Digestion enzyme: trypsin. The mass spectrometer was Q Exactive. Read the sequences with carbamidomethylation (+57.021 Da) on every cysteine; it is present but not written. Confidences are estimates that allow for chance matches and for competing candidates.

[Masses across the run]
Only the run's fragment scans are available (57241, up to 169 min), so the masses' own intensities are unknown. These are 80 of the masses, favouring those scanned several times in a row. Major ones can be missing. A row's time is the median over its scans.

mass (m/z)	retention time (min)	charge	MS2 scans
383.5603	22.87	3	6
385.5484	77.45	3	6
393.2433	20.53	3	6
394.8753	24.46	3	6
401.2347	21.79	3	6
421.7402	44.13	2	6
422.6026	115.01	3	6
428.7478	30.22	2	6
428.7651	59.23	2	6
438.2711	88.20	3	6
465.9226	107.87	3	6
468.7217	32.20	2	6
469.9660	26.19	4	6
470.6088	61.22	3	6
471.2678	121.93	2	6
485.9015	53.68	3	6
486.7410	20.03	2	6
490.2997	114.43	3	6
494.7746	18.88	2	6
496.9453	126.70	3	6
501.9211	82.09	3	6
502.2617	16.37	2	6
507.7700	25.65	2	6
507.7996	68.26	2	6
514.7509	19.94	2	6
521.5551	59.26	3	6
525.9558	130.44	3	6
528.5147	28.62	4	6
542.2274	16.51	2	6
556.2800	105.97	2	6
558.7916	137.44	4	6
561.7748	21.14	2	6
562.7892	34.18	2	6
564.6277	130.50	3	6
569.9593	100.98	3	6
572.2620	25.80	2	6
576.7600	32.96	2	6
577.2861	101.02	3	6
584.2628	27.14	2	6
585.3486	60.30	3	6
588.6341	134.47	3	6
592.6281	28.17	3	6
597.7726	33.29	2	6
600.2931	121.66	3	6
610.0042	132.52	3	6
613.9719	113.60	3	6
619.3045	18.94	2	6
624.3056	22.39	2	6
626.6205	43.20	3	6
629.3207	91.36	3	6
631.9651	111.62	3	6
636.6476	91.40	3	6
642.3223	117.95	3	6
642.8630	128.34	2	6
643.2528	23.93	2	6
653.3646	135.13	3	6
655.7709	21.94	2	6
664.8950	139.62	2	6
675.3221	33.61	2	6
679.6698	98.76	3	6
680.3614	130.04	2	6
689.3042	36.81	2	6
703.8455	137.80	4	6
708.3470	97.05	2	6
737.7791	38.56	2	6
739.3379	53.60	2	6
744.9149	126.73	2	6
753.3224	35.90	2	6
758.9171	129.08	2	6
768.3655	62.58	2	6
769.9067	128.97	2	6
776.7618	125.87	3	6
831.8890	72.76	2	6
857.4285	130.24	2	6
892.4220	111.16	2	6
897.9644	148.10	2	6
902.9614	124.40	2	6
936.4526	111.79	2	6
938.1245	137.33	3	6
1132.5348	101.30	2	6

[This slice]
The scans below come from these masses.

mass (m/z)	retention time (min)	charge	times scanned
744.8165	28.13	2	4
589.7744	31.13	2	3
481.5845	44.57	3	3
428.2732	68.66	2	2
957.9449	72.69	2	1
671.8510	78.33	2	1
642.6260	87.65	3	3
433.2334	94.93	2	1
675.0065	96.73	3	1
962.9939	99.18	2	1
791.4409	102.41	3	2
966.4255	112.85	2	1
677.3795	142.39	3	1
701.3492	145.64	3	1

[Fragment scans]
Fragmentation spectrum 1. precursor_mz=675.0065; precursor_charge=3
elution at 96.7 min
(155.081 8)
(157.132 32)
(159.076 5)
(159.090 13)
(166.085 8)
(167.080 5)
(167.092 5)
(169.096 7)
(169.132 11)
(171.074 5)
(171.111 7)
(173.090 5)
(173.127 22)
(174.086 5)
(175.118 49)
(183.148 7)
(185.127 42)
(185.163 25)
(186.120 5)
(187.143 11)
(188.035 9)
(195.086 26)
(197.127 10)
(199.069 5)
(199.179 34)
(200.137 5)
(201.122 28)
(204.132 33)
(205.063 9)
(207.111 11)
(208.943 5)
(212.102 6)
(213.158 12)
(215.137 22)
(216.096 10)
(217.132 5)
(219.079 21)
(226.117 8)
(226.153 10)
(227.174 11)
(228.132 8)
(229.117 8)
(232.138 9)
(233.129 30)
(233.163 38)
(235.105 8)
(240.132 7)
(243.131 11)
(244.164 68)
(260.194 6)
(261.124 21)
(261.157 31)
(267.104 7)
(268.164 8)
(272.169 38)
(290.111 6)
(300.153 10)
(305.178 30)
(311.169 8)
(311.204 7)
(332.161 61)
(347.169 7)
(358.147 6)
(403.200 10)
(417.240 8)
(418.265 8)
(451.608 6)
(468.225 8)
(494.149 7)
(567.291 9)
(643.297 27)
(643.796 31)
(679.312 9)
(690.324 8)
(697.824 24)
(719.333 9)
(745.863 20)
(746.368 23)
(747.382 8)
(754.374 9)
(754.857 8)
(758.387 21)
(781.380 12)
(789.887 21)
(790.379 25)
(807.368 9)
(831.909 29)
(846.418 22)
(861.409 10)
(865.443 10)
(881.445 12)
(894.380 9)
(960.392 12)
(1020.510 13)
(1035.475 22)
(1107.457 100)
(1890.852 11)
Possible sequences:
  LAM(ox)IAISGM(ox)THHYFLTGK | low
  LAM(ox)IAISGMTHH(ox)YFLTGK | very low
  LAM(ox)IAISGMTH(ox)HYFLTGK | very low
Peak labels for the leading candidate: {"157.132": "a_2", "185.127": "b_2", "201.122": "y_4-NH3++", "204.132": "y_2", "268.164": "b_3-CH4SO", "305.178": "y_3", "332.161": "b_3", "403.200": "internal AM(ox)IA", "418.265": "y_4", "697.824": "y_12++", "745.863": "y_13-NH3++", "746.368": "y_13-NH3++ M+1", "754.374": "y_13++", "781.380": "y_14-NH3++", "789.887": "y_14++", "846.418": "y_15++", "865.443": "y_7"}

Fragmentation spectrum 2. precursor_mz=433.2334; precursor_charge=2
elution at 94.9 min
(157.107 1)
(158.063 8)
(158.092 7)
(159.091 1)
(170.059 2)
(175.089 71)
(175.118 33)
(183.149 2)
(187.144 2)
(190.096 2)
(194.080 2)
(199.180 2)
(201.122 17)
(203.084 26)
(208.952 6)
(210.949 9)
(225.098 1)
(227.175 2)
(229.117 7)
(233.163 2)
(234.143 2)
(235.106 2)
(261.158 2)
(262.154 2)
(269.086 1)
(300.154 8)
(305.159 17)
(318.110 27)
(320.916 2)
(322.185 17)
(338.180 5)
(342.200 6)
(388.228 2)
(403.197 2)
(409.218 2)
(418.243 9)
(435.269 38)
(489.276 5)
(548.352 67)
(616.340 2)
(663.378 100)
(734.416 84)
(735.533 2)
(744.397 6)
Possible sequences:
  MADILFR | very high
Peak labels: {"157.107": "y_1-H2O", "158.092": "y_1-NH3", "175.089": "a_2", "175.118": "y_1", "199.180": "internal IL-CO", "201.122": "internal DI-CO", "203.084": "b_2", "227.175": "internal IL", "229.117": "internal DI", "233.163": "internal LF-CO", "261.158": "internal LF", "300.154": "internal ADI", "305.159": "y_2-NH3", "318.110": "b_3", "322.185": "y_2", "342.200": "internal DIL", "418.243": "y_3-NH3", "435.269": "y_3", "548.352": "y_4", "663.378": "y_5", "734.416": "y_6"}

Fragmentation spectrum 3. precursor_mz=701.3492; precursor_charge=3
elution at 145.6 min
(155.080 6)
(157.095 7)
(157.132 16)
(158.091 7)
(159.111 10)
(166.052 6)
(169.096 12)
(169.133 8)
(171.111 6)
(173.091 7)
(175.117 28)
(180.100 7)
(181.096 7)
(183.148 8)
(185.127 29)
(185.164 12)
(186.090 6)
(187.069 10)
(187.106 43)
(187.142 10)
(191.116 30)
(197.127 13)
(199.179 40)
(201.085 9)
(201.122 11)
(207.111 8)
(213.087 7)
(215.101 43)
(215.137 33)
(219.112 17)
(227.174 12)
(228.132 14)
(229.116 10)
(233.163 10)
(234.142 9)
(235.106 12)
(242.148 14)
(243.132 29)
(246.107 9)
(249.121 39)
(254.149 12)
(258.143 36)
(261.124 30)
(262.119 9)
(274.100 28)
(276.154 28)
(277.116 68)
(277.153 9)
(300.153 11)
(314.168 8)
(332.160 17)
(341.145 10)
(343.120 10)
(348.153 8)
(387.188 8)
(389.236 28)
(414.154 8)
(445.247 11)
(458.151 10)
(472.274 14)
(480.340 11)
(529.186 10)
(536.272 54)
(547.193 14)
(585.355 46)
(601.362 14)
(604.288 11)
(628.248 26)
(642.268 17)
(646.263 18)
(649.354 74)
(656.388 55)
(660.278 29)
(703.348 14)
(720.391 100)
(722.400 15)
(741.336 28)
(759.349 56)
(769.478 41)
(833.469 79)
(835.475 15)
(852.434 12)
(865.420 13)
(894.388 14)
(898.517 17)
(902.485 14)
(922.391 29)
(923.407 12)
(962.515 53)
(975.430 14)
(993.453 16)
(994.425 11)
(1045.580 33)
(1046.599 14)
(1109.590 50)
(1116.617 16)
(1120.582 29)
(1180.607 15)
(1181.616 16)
Possible sequences:
  VDGTSDALYAFELALM(ox)LEK | very high
Peak labels: {"187.106": "a_2", "215.101": "b_2", "246.107": "internal GTS", "258.143": "y_2-H2O", "274.100": "internal DGT", "276.154": "y_2", "300.153": "internal DAL", "314.168": "internal ELA", "332.160": "internal ALM(ox)", "348.153": "internal AFE", "389.236": "y_3", "445.247": "internal LALM(ox)", "472.274": "y_4-CH4SO", "536.272": "y_4", "585.355": "y_5-CH4SO", "628.248": "b_7-H2O", "646.263": "b_7", "649.354": "y_5", "656.388": "y_6-CH4SO", "720.391": "y_6", "741.336": "b_8-H2O", "759.349": "b_8", "769.478": "y_7-CH4SO", "833.469": "y_7", "865.420": "y_15++", "898.517": "y_8-CH4SO", "922.391": "b_9", "962.515": "y_8", "975.430": "b_10-H2O", "993.453": "b_10", "1045.580": "y_9-CH4SO", "1109.590": "y_9", "1116.617": "y_10-CH4SO", "1180.607": "y_10", "1181.616": "y_10 M+1"}

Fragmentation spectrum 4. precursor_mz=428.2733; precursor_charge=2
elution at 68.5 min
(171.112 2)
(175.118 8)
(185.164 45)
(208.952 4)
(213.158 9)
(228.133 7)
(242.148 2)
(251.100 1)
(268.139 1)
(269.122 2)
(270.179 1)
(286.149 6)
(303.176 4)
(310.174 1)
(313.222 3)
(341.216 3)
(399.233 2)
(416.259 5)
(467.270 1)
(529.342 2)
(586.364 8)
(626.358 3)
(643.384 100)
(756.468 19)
Possible sequences:
  VLGGLIQR | very high
Peak labels: {"171.112": "internal LG", "175.118": "y_1", "185.164": "a_2", "213.158": "b_2", "228.133": "internal LGG", "242.148": "internal IQ", "270.179": "b_3", "286.149": "y_2-NH3", "303.176": "y_2", "341.216": "internal LGGL", "399.233": "y_3-NH3", "416.259": "y_3", "529.342": "y_4", "586.364": "y_5", "626.358": "y_6-NH3", "643.384": "y_6", "756.468": "y_7"}

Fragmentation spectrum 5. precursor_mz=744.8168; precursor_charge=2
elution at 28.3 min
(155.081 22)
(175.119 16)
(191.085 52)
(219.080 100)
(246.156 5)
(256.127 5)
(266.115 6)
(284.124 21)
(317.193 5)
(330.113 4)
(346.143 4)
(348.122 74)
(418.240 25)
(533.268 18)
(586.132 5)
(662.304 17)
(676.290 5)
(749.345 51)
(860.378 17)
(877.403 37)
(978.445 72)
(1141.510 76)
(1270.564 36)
Possible sequences:
  M(ox)AEYTQSEDTAAR | very high
Peak labels: {"155.081": "b_2-CH4SO", "175.119": "y_1", "191.085": "a_2", "219.080": "b_2", "246.156": "y_2", "284.124": "b_3-CH4SO", "317.193": "y_3", "330.113": "b_3-H2O", "348.122": "b_3", "418.240": "y_4", "533.268": "y_5", "662.304": "y_6", "676.290": "b_6-CH4SO", "749.345": "y_7", "860.378": "y_8-NH3", "877.403": "y_8", "978.445": "y_9", "1141.510": "y_10", "1270.564": "y_11"}

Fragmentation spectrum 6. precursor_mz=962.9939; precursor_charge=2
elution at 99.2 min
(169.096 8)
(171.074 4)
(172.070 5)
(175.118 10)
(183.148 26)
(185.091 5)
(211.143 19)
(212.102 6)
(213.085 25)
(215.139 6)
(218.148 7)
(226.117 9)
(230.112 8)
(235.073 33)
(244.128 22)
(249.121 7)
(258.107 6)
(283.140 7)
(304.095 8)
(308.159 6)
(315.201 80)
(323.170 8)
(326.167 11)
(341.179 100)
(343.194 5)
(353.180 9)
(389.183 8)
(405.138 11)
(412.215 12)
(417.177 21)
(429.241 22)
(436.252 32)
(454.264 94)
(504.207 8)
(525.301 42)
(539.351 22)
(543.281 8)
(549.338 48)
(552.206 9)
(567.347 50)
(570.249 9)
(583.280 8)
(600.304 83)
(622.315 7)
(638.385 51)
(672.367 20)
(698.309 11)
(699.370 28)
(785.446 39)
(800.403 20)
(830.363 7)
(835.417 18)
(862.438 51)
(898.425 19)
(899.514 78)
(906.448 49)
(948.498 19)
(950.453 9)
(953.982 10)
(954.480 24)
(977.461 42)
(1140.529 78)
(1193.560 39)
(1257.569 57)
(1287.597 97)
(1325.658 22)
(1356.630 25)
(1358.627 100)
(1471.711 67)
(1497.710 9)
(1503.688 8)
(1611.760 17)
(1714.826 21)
Possible sequences:
  IPDKLAFYDYVGNNPAK | very high
Peak labels: {"169.096": "internal PA", "172.070": "internal GN", "183.148": "a_2", "185.091": "internal PD-CO", "211.143": "b_2", "212.102": "internal NP", "213.085": "internal PD", "218.148": "y_2", "244.128": "internal DK", "283.140": "internal NPA", "308.159": "b_3-H2O", "315.201": "y_3", "326.167": "b_3", "341.179": "internal PDK", "412.215": "y_4-NH3", "429.241": "y_4", "436.252": "b_4-H2O", "454.264": "b_4", "525.301": "internal PDKLA", "539.351": "a_5", "543.281": "y_5", "549.338": "b_5-H2O", "567.347": "b_5", "583.280": "y_6-NH3", "600.304": "y_6", "638.385": "b_6", "672.367": "internal PDKLAF", "699.370": "y_7", "785.446": "b_7", "800.403": "y_14++", "862.438": "y_8", "906.448": "y_16++", "948.498": "b_8", "953.982": "parent-H2O++", "954.480": "parent-NH3++", "977.461": "y_9", "1140.529": "y_10", "1287.597": "y_11", "1325.658": "b_11", "1358.627": "y_12", "1471.711": "y_13", "1714.826": "y_15"}

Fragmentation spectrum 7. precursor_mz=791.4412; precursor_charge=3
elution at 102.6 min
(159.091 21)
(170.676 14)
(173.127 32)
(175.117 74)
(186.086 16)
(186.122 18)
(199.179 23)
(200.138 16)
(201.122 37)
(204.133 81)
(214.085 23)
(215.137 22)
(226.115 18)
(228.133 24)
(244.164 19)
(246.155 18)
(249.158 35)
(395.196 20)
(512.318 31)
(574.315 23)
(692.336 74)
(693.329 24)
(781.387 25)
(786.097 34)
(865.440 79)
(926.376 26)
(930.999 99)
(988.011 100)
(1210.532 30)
Possible sequences:
  VGLKNPNRPIASFIFSGP(ox)TGVGK | very low
Peak labels: {"186.122": "y_2-H2O", "204.133": "y_2", "512.318": "b_5", "574.315": "y_6", "865.440": "y_9", "930.999": "y_18++", "988.011": "y_19++"}

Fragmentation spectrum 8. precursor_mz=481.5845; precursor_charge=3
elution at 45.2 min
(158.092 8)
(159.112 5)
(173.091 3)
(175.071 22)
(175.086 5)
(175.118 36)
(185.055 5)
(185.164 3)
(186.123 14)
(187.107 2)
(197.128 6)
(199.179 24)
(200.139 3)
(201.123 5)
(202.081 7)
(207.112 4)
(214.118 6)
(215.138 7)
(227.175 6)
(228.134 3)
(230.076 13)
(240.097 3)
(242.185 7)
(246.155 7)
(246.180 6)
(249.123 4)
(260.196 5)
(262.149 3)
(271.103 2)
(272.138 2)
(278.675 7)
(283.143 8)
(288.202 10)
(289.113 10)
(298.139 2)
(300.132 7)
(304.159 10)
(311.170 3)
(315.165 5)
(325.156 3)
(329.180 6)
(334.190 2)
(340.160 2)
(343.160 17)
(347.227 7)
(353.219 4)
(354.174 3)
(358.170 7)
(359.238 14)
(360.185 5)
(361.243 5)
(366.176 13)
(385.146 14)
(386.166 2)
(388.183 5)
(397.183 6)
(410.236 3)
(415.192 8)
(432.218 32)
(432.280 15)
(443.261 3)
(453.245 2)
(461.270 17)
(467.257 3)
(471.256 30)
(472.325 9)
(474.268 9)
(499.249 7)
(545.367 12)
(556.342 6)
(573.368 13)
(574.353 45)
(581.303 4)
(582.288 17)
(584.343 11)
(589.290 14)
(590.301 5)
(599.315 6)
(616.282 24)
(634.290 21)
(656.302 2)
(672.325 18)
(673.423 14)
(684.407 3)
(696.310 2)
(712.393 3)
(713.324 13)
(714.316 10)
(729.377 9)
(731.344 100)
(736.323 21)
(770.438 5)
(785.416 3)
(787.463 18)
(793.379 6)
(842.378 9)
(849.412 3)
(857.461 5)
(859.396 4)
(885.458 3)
Possible sequences:
  IKNDIQPW(ox)QER | moderate
Peak labels: {"158.092": "y_1-NH3", "175.118": "y_1", "242.185": "b_2", "304.159": "y_2", "343.160": "internal NDI", "358.170": "internal KND", "366.176": "y_5++", "415.192": "y_3-NH3", "432.218": "y_3", "443.261": "a_4", "453.245": "b_4-H2O", "471.256": "b_4", "556.342": "a_5", "584.343": "b_5", "616.282": "y_4-H2O", "634.290": "y_4", "712.393": "b_6", "714.316": "y_5-NH3", "731.344": "y_5", "842.378": "y_6-NH3", "859.396": "y_6"}

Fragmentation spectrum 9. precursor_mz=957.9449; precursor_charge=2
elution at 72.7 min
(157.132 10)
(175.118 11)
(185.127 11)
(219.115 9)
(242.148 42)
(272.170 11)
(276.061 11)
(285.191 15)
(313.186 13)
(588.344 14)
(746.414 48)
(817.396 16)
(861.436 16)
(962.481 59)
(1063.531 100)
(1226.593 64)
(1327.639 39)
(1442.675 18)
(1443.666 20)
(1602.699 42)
Possible sequences:
  LAGACDTYTTDASGLAATR | very high
Peak labels: {"157.132": "a_2", "175.118": "y_1", "185.127": "b_2", "242.148": "b_3", "276.061": "internal CD", "285.191": "a_4", "313.186": "b_4", "588.344": "y_6", "746.414": "y_8", "861.436": "y_9", "962.481": "y_10", "1063.531": "y_11", "1226.593": "y_12", "1327.639": "y_13", "1442.675": "y_14", "1443.666": "y_14 M+1", "1602.699": "y_15"}

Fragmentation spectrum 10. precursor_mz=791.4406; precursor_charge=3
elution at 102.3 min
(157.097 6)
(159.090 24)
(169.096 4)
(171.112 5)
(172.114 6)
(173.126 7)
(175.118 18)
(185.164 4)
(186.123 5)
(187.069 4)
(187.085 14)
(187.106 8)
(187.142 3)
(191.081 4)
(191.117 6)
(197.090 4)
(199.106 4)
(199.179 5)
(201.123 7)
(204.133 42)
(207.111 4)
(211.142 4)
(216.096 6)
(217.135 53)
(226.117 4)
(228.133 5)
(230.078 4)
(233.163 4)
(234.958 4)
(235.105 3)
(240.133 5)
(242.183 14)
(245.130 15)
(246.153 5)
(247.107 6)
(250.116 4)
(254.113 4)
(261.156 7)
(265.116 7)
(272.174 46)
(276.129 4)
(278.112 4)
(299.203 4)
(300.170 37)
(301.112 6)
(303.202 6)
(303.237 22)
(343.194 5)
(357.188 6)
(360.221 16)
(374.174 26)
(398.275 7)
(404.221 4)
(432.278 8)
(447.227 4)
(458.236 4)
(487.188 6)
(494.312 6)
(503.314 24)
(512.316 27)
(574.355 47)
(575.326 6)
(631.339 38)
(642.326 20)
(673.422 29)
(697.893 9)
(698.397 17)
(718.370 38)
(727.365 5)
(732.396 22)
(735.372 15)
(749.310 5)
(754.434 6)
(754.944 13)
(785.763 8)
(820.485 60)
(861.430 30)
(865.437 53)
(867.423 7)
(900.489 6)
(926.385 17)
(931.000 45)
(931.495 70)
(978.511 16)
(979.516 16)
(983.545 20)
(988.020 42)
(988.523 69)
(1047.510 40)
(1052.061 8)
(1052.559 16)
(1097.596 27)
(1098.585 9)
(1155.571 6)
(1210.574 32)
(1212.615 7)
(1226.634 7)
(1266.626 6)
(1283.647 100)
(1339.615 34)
Possible sequences:
  VGLKNPNRPIASFIFSGP(ox)TGVGK | moderate
Peak labels: {"157.097": "b_2", "186.123": "y_2-H2O", "187.106": "y_2-NH3", "204.133": "y_2", "242.183": "a_3", "303.202": "y_3", "343.194": "y_4-NH3", "360.221": "y_4", "398.275": "b_4", "494.312": "b_5-H2O", "512.316": "b_5", "631.339": "y_7", "642.326": "y_13++", "697.893": "b_13++", "718.370": "y_8", "754.434": "b_14++", "785.763": "parent-NH3+++", "865.437": "y_9", "931.000": "y_18++", "931.495": "y_18++ M+1", "978.511": "y_10", "979.516": "y_19-NH3++", "988.020": "y_19++", "988.523": "y_19++ M+1", "1052.061": "y_20++", "1052.559": "y_20++ M+1", "1212.615": "y_12", "1266.626": "y_13-NH3", "1283.647": "y_13"}

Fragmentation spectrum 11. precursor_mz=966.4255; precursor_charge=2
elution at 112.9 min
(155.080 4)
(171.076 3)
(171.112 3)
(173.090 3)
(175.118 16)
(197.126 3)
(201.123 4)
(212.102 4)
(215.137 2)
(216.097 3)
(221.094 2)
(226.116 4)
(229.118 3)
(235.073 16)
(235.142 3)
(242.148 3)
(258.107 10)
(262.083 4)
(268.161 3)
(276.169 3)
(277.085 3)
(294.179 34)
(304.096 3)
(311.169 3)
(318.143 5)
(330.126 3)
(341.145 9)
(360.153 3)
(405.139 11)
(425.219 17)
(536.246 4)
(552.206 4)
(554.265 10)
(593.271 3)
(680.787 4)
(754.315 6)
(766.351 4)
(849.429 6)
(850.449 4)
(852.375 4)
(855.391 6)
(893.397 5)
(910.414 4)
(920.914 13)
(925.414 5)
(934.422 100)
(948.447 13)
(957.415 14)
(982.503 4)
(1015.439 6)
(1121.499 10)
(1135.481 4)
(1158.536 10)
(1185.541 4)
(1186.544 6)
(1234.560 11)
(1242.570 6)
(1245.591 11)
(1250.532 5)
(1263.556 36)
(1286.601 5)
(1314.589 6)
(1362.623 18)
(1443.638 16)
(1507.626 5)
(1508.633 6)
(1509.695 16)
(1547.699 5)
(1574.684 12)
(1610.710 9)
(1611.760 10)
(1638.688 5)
Possible sequences: no peptide assigned

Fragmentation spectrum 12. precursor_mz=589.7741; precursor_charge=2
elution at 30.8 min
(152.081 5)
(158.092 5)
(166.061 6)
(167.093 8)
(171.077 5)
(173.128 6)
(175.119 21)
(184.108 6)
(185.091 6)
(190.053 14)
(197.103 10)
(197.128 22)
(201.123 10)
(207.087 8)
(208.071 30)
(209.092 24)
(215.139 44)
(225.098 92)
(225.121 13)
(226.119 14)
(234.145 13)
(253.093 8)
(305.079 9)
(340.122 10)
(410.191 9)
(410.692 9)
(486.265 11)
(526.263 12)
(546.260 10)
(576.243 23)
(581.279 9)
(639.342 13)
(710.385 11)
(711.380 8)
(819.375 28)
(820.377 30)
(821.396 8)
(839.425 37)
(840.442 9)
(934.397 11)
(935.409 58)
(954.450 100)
Possible sequences:
  SHDEALTYSR | very high
Peak labels: {"158.092": "y_1-NH3", "175.119": "y_1", "197.103": "a_2", "197.128": "internal LT-H2O", "207.087": "b_2-H2O", "215.139": "internal LT", "225.098": "b_2", "253.093": "internal HD", "340.122": "b_3", "526.263": "y_4", "546.260": "y_9++", "639.342": "y_5", "710.385": "y_6", "839.425": "y_7", "954.450": "y_8"}

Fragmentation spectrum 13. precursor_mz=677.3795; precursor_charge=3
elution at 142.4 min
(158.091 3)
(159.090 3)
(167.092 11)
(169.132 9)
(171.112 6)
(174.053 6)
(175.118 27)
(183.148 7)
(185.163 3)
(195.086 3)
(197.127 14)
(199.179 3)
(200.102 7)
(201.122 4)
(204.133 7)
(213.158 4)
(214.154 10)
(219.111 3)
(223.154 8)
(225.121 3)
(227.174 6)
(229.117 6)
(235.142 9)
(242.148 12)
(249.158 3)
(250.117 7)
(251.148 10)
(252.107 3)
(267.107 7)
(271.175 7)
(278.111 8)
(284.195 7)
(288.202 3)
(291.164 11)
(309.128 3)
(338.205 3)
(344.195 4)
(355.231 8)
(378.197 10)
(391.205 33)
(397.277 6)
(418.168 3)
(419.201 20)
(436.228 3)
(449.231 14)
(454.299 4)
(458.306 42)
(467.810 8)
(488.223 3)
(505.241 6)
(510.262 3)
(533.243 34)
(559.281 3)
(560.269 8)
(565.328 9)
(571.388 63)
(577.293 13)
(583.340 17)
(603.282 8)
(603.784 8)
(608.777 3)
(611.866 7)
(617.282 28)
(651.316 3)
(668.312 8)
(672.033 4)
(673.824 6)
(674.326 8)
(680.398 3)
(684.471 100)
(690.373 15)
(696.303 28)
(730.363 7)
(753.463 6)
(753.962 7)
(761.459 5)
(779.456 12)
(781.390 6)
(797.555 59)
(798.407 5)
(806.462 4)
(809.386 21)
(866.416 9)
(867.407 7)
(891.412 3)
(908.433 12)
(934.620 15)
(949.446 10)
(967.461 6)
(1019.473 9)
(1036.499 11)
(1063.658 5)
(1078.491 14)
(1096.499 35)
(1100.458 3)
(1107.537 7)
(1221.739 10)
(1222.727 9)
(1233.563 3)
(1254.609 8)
Possible sequences:
  (pyro)-QLGHNYIGTEHLLLGLIR | moderate
  (pyro)-QLGHNYIGTEHLLLGLLR | very low
  (pyro)-QLGHNYIGTEHILLGLLR | very low
Peak labels for the leading candidate: {"158.091": "y_1-NH3", "167.092": "internal GH-CO", "171.112": "internal LG", "175.118": "y_1", "195.086": "internal GH", "197.127": "a_2", "199.179": "internal LL-CO", "223.154": "internal HL-CO", "225.121": "b_2", "227.174": "internal LL", "250.117": "internal NY-CO", "251.148": "internal HL", "252.107": "internal HN", "267.107": "internal EH", "271.175": "y_2-NH3", "278.111": "internal NY", "284.195": "internal LLG", "288.202": "y_2", "309.128": "internal GHN", "391.205": "a_4", "397.277": "internal LLLG", "419.201": "b_4", "458.306": "y_4", "467.810": "y_8++", "533.243": "b_5", "571.388": "y_5", "608.777": "b_11-NH3++", "617.282": "b_11++", "668.312": "a_6", "673.824": "b_12++", "674.326": "b_12++ M+1", "684.471": "y_6", "696.303": "b_6", "730.363": "b_13++", "781.390": "a_7", "797.555": "y_7", "806.462": "y_14++", "809.386": "b_7", "866.416": "b_8", "934.620": "y_8", "949.446": "b_9-H2O", "967.461": "b_9", "1063.658": "y_9", "1078.491": "b_10-H2O", "1096.499": "b_10", "1221.739": "y_11", "1233.563": "b_11"}

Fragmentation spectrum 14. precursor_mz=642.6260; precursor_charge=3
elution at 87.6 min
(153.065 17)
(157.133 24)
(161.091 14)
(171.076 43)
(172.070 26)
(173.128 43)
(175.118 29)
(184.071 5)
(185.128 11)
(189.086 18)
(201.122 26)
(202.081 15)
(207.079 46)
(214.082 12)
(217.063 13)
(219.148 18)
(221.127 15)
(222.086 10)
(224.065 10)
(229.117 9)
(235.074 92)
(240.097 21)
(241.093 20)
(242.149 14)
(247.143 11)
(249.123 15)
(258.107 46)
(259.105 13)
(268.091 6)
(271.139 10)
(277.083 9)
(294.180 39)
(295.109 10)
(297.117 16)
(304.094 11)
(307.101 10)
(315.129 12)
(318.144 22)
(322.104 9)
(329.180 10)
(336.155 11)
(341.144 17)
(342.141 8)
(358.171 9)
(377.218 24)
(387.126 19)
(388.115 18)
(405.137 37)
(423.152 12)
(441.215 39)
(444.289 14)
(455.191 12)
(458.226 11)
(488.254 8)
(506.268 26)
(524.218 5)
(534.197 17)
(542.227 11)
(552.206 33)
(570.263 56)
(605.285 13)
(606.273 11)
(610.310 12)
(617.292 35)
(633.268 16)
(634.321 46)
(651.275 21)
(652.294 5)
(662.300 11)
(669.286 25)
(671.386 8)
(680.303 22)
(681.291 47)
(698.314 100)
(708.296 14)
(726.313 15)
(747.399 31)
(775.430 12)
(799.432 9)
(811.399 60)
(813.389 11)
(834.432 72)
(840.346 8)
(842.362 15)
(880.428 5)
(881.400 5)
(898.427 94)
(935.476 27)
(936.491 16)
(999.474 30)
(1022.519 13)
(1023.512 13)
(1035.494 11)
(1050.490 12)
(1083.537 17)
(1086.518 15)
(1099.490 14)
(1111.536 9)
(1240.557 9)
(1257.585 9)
Possible sequences:
  M(ox)SSTFVGNSTSIQEM(ox)FK | very high
Peak labels: {"161.091": "internal ST-CO", "171.076": "b_2-CH4SO", "172.070": "internal GN", "173.128": "internal SI-CO", "184.071": "internal NS-H2O", "189.086": "internal ST", "201.122": "internal SI", "202.081": "internal NS", "207.079": "a_2", "217.063": "b_2-H2O", "219.148": "internal FV-CO", "221.127": "internal TF-CO", "235.074": "b_2", "242.149": "internal IQ", "247.143": "internal FV", "249.123": "internal TF", "258.107": "b_3-CH4SO", "271.139": "internal VGN", "277.083": "internal EM(ox)", "294.180": "y_2", "295.109": "internal M(ox)F", "304.094": "b_3-H2O", "318.144": "internal STF-H2O", "322.104": "b_3", "329.180": "internal SIQ", "336.155": "internal STF", "341.144": "y_5-NH3++", "358.171": "internal VGNS", "377.218": "y_3-CH4SO", "405.137": "b_4-H2O", "423.152": "b_4", "441.215": "y_3", "458.226": "internal SIQE", "552.206": "b_5-H2O", "570.263": "y_4", "651.275": "b_6-H2O", "669.286": "b_6", "680.303": "y_5-H2O", "681.291": "y_5-NH3", "698.314": "y_5", "708.296": "b_7-H2O", "726.313": "b_7", "747.399": "y_6-CH4SO", "811.399": "y_6", "834.432": "y_7-CH4SO", "840.346": "b_8", "880.428": "y_7-H2O", "881.400": "y_7-NH3", "898.427": "y_7", "935.476": "y_8-CH4SO", "999.474": "y_8", "1086.518": "y_9", "1240.557": "y_11-NH3", "1257.585": "y_11"}

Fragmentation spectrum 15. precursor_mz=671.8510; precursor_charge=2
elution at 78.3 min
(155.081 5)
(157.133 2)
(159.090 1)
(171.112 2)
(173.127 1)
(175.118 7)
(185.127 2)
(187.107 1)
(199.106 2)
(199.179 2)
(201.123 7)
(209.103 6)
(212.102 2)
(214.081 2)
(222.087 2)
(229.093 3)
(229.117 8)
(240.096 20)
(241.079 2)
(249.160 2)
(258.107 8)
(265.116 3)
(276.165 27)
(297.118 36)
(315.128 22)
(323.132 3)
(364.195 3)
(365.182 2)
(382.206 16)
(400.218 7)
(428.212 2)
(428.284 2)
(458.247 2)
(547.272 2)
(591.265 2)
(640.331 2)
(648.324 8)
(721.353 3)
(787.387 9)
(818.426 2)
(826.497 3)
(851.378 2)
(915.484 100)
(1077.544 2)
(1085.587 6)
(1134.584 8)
Possible sequences: no confident match

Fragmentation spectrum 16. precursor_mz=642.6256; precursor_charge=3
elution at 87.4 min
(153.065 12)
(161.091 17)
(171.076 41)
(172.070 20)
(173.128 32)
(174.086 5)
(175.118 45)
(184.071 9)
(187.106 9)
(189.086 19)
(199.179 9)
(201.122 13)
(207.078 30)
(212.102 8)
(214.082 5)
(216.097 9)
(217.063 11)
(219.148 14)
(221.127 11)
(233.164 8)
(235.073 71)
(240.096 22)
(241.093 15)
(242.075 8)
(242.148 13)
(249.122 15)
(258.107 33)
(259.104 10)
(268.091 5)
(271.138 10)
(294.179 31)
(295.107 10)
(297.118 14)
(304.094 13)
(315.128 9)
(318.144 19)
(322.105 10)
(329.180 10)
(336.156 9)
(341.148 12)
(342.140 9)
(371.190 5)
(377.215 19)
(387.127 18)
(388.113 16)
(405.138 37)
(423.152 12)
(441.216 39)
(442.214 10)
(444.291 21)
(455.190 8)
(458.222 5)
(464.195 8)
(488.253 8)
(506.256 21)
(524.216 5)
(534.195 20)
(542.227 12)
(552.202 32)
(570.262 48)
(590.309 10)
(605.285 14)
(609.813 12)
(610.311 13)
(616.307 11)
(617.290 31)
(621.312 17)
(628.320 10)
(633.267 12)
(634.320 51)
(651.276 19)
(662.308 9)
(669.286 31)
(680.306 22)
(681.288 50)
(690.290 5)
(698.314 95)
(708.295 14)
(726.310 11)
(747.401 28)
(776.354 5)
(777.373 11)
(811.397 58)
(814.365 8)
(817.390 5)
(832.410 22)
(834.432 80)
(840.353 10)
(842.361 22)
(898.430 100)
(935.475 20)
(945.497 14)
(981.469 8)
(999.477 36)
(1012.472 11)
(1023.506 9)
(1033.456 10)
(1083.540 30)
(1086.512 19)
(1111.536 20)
Same precursor as scan 14 and at about the same time. Recurring here: scan 14's b_8, y_2, y_3, y_5, y_6, y_7, y_8 and y_9.
Possible sequences:
  M(ox)SSTFVGNSTSIQEM(ox)FK | very high
Peak labels: {"161.091": "internal ST-CO", "171.076": "b_2-CH4SO", "172.070": "internal GN", "173.128": "internal SI-CO", "189.086": "internal ST", "201.122": "internal SI", "207.078": "a_2", "217.063": "b_2-H2O", "221.127": "internal TF-CO", "235.073": "b_2", "241.093": "internal GNS-H2O", "242.148": "internal IQ", "249.122": "internal TF", "258.107": "b_3-CH4SO", "259.104": "internal GNS", "271.138": "internal VGN", "294.179": "y_2", "295.107": "internal M(ox)F", "304.094": "b_3-H2O", "318.144": "internal STF-H2O", "322.105": "b_3", "329.180": "internal SIQ", "336.156": "internal STF", "341.148": "y_5-NH3++", "371.190": "internal IQE", "377.215": "y_3-CH4SO", "405.138": "b_4-H2O", "423.152": "b_4", "441.216": "y_3", "458.222": "internal SIQE", "506.256": "y_4-CH4SO", "634.320": "y_5-CH4SO", "651.276": "b_6-H2O", "662.308": "b_7-CH4SO", "669.286": "b_6", "680.306": "y_5-H2O", "681.288": "y_5-NH3", "698.314": "y_5", "708.295": "b_7-H2O", "726.310": "b_7", "747.401": "y_6-CH4SO", "776.354": "b_8-CH4SO", "811.397": "y_6", "834.432": "y_7-CH4SO", "840.353": "b_8", "898.430": "y_7", "935.475": "y_8-CH4SO", "981.469": "y_8-H2O", "999.477": "y_8", "1086.512": "y_9"}

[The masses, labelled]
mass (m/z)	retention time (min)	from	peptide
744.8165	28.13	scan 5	M(ox)AEYTQSEDTAAR
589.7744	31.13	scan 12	SHDEALTYSR
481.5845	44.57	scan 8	IKNDIQPW(ox)QER (uncertain)
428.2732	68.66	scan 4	VLGGLIQR
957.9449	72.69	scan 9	LAGACDTYTTDASGLAATR
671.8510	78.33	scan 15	unassigned
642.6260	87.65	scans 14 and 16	M(ox)SSTFVGNSTSIQEM(ox)FK
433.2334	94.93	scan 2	MADILFR
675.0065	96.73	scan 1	LAM(ox)IAISGM(ox)THHYFLTGK (uncertain)
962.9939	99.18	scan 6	IPDKLAFYDYVGNNPAK
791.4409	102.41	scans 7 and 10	VGLKNPNRPIASFIFSGP(ox)TGVGK (uncertain)
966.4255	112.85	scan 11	unassigned
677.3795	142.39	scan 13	(pyro)-QLGHNYIGTEHLLLGLIR (I or L uncertain)
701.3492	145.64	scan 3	VDGTSDALYAFELALM(ox)LEK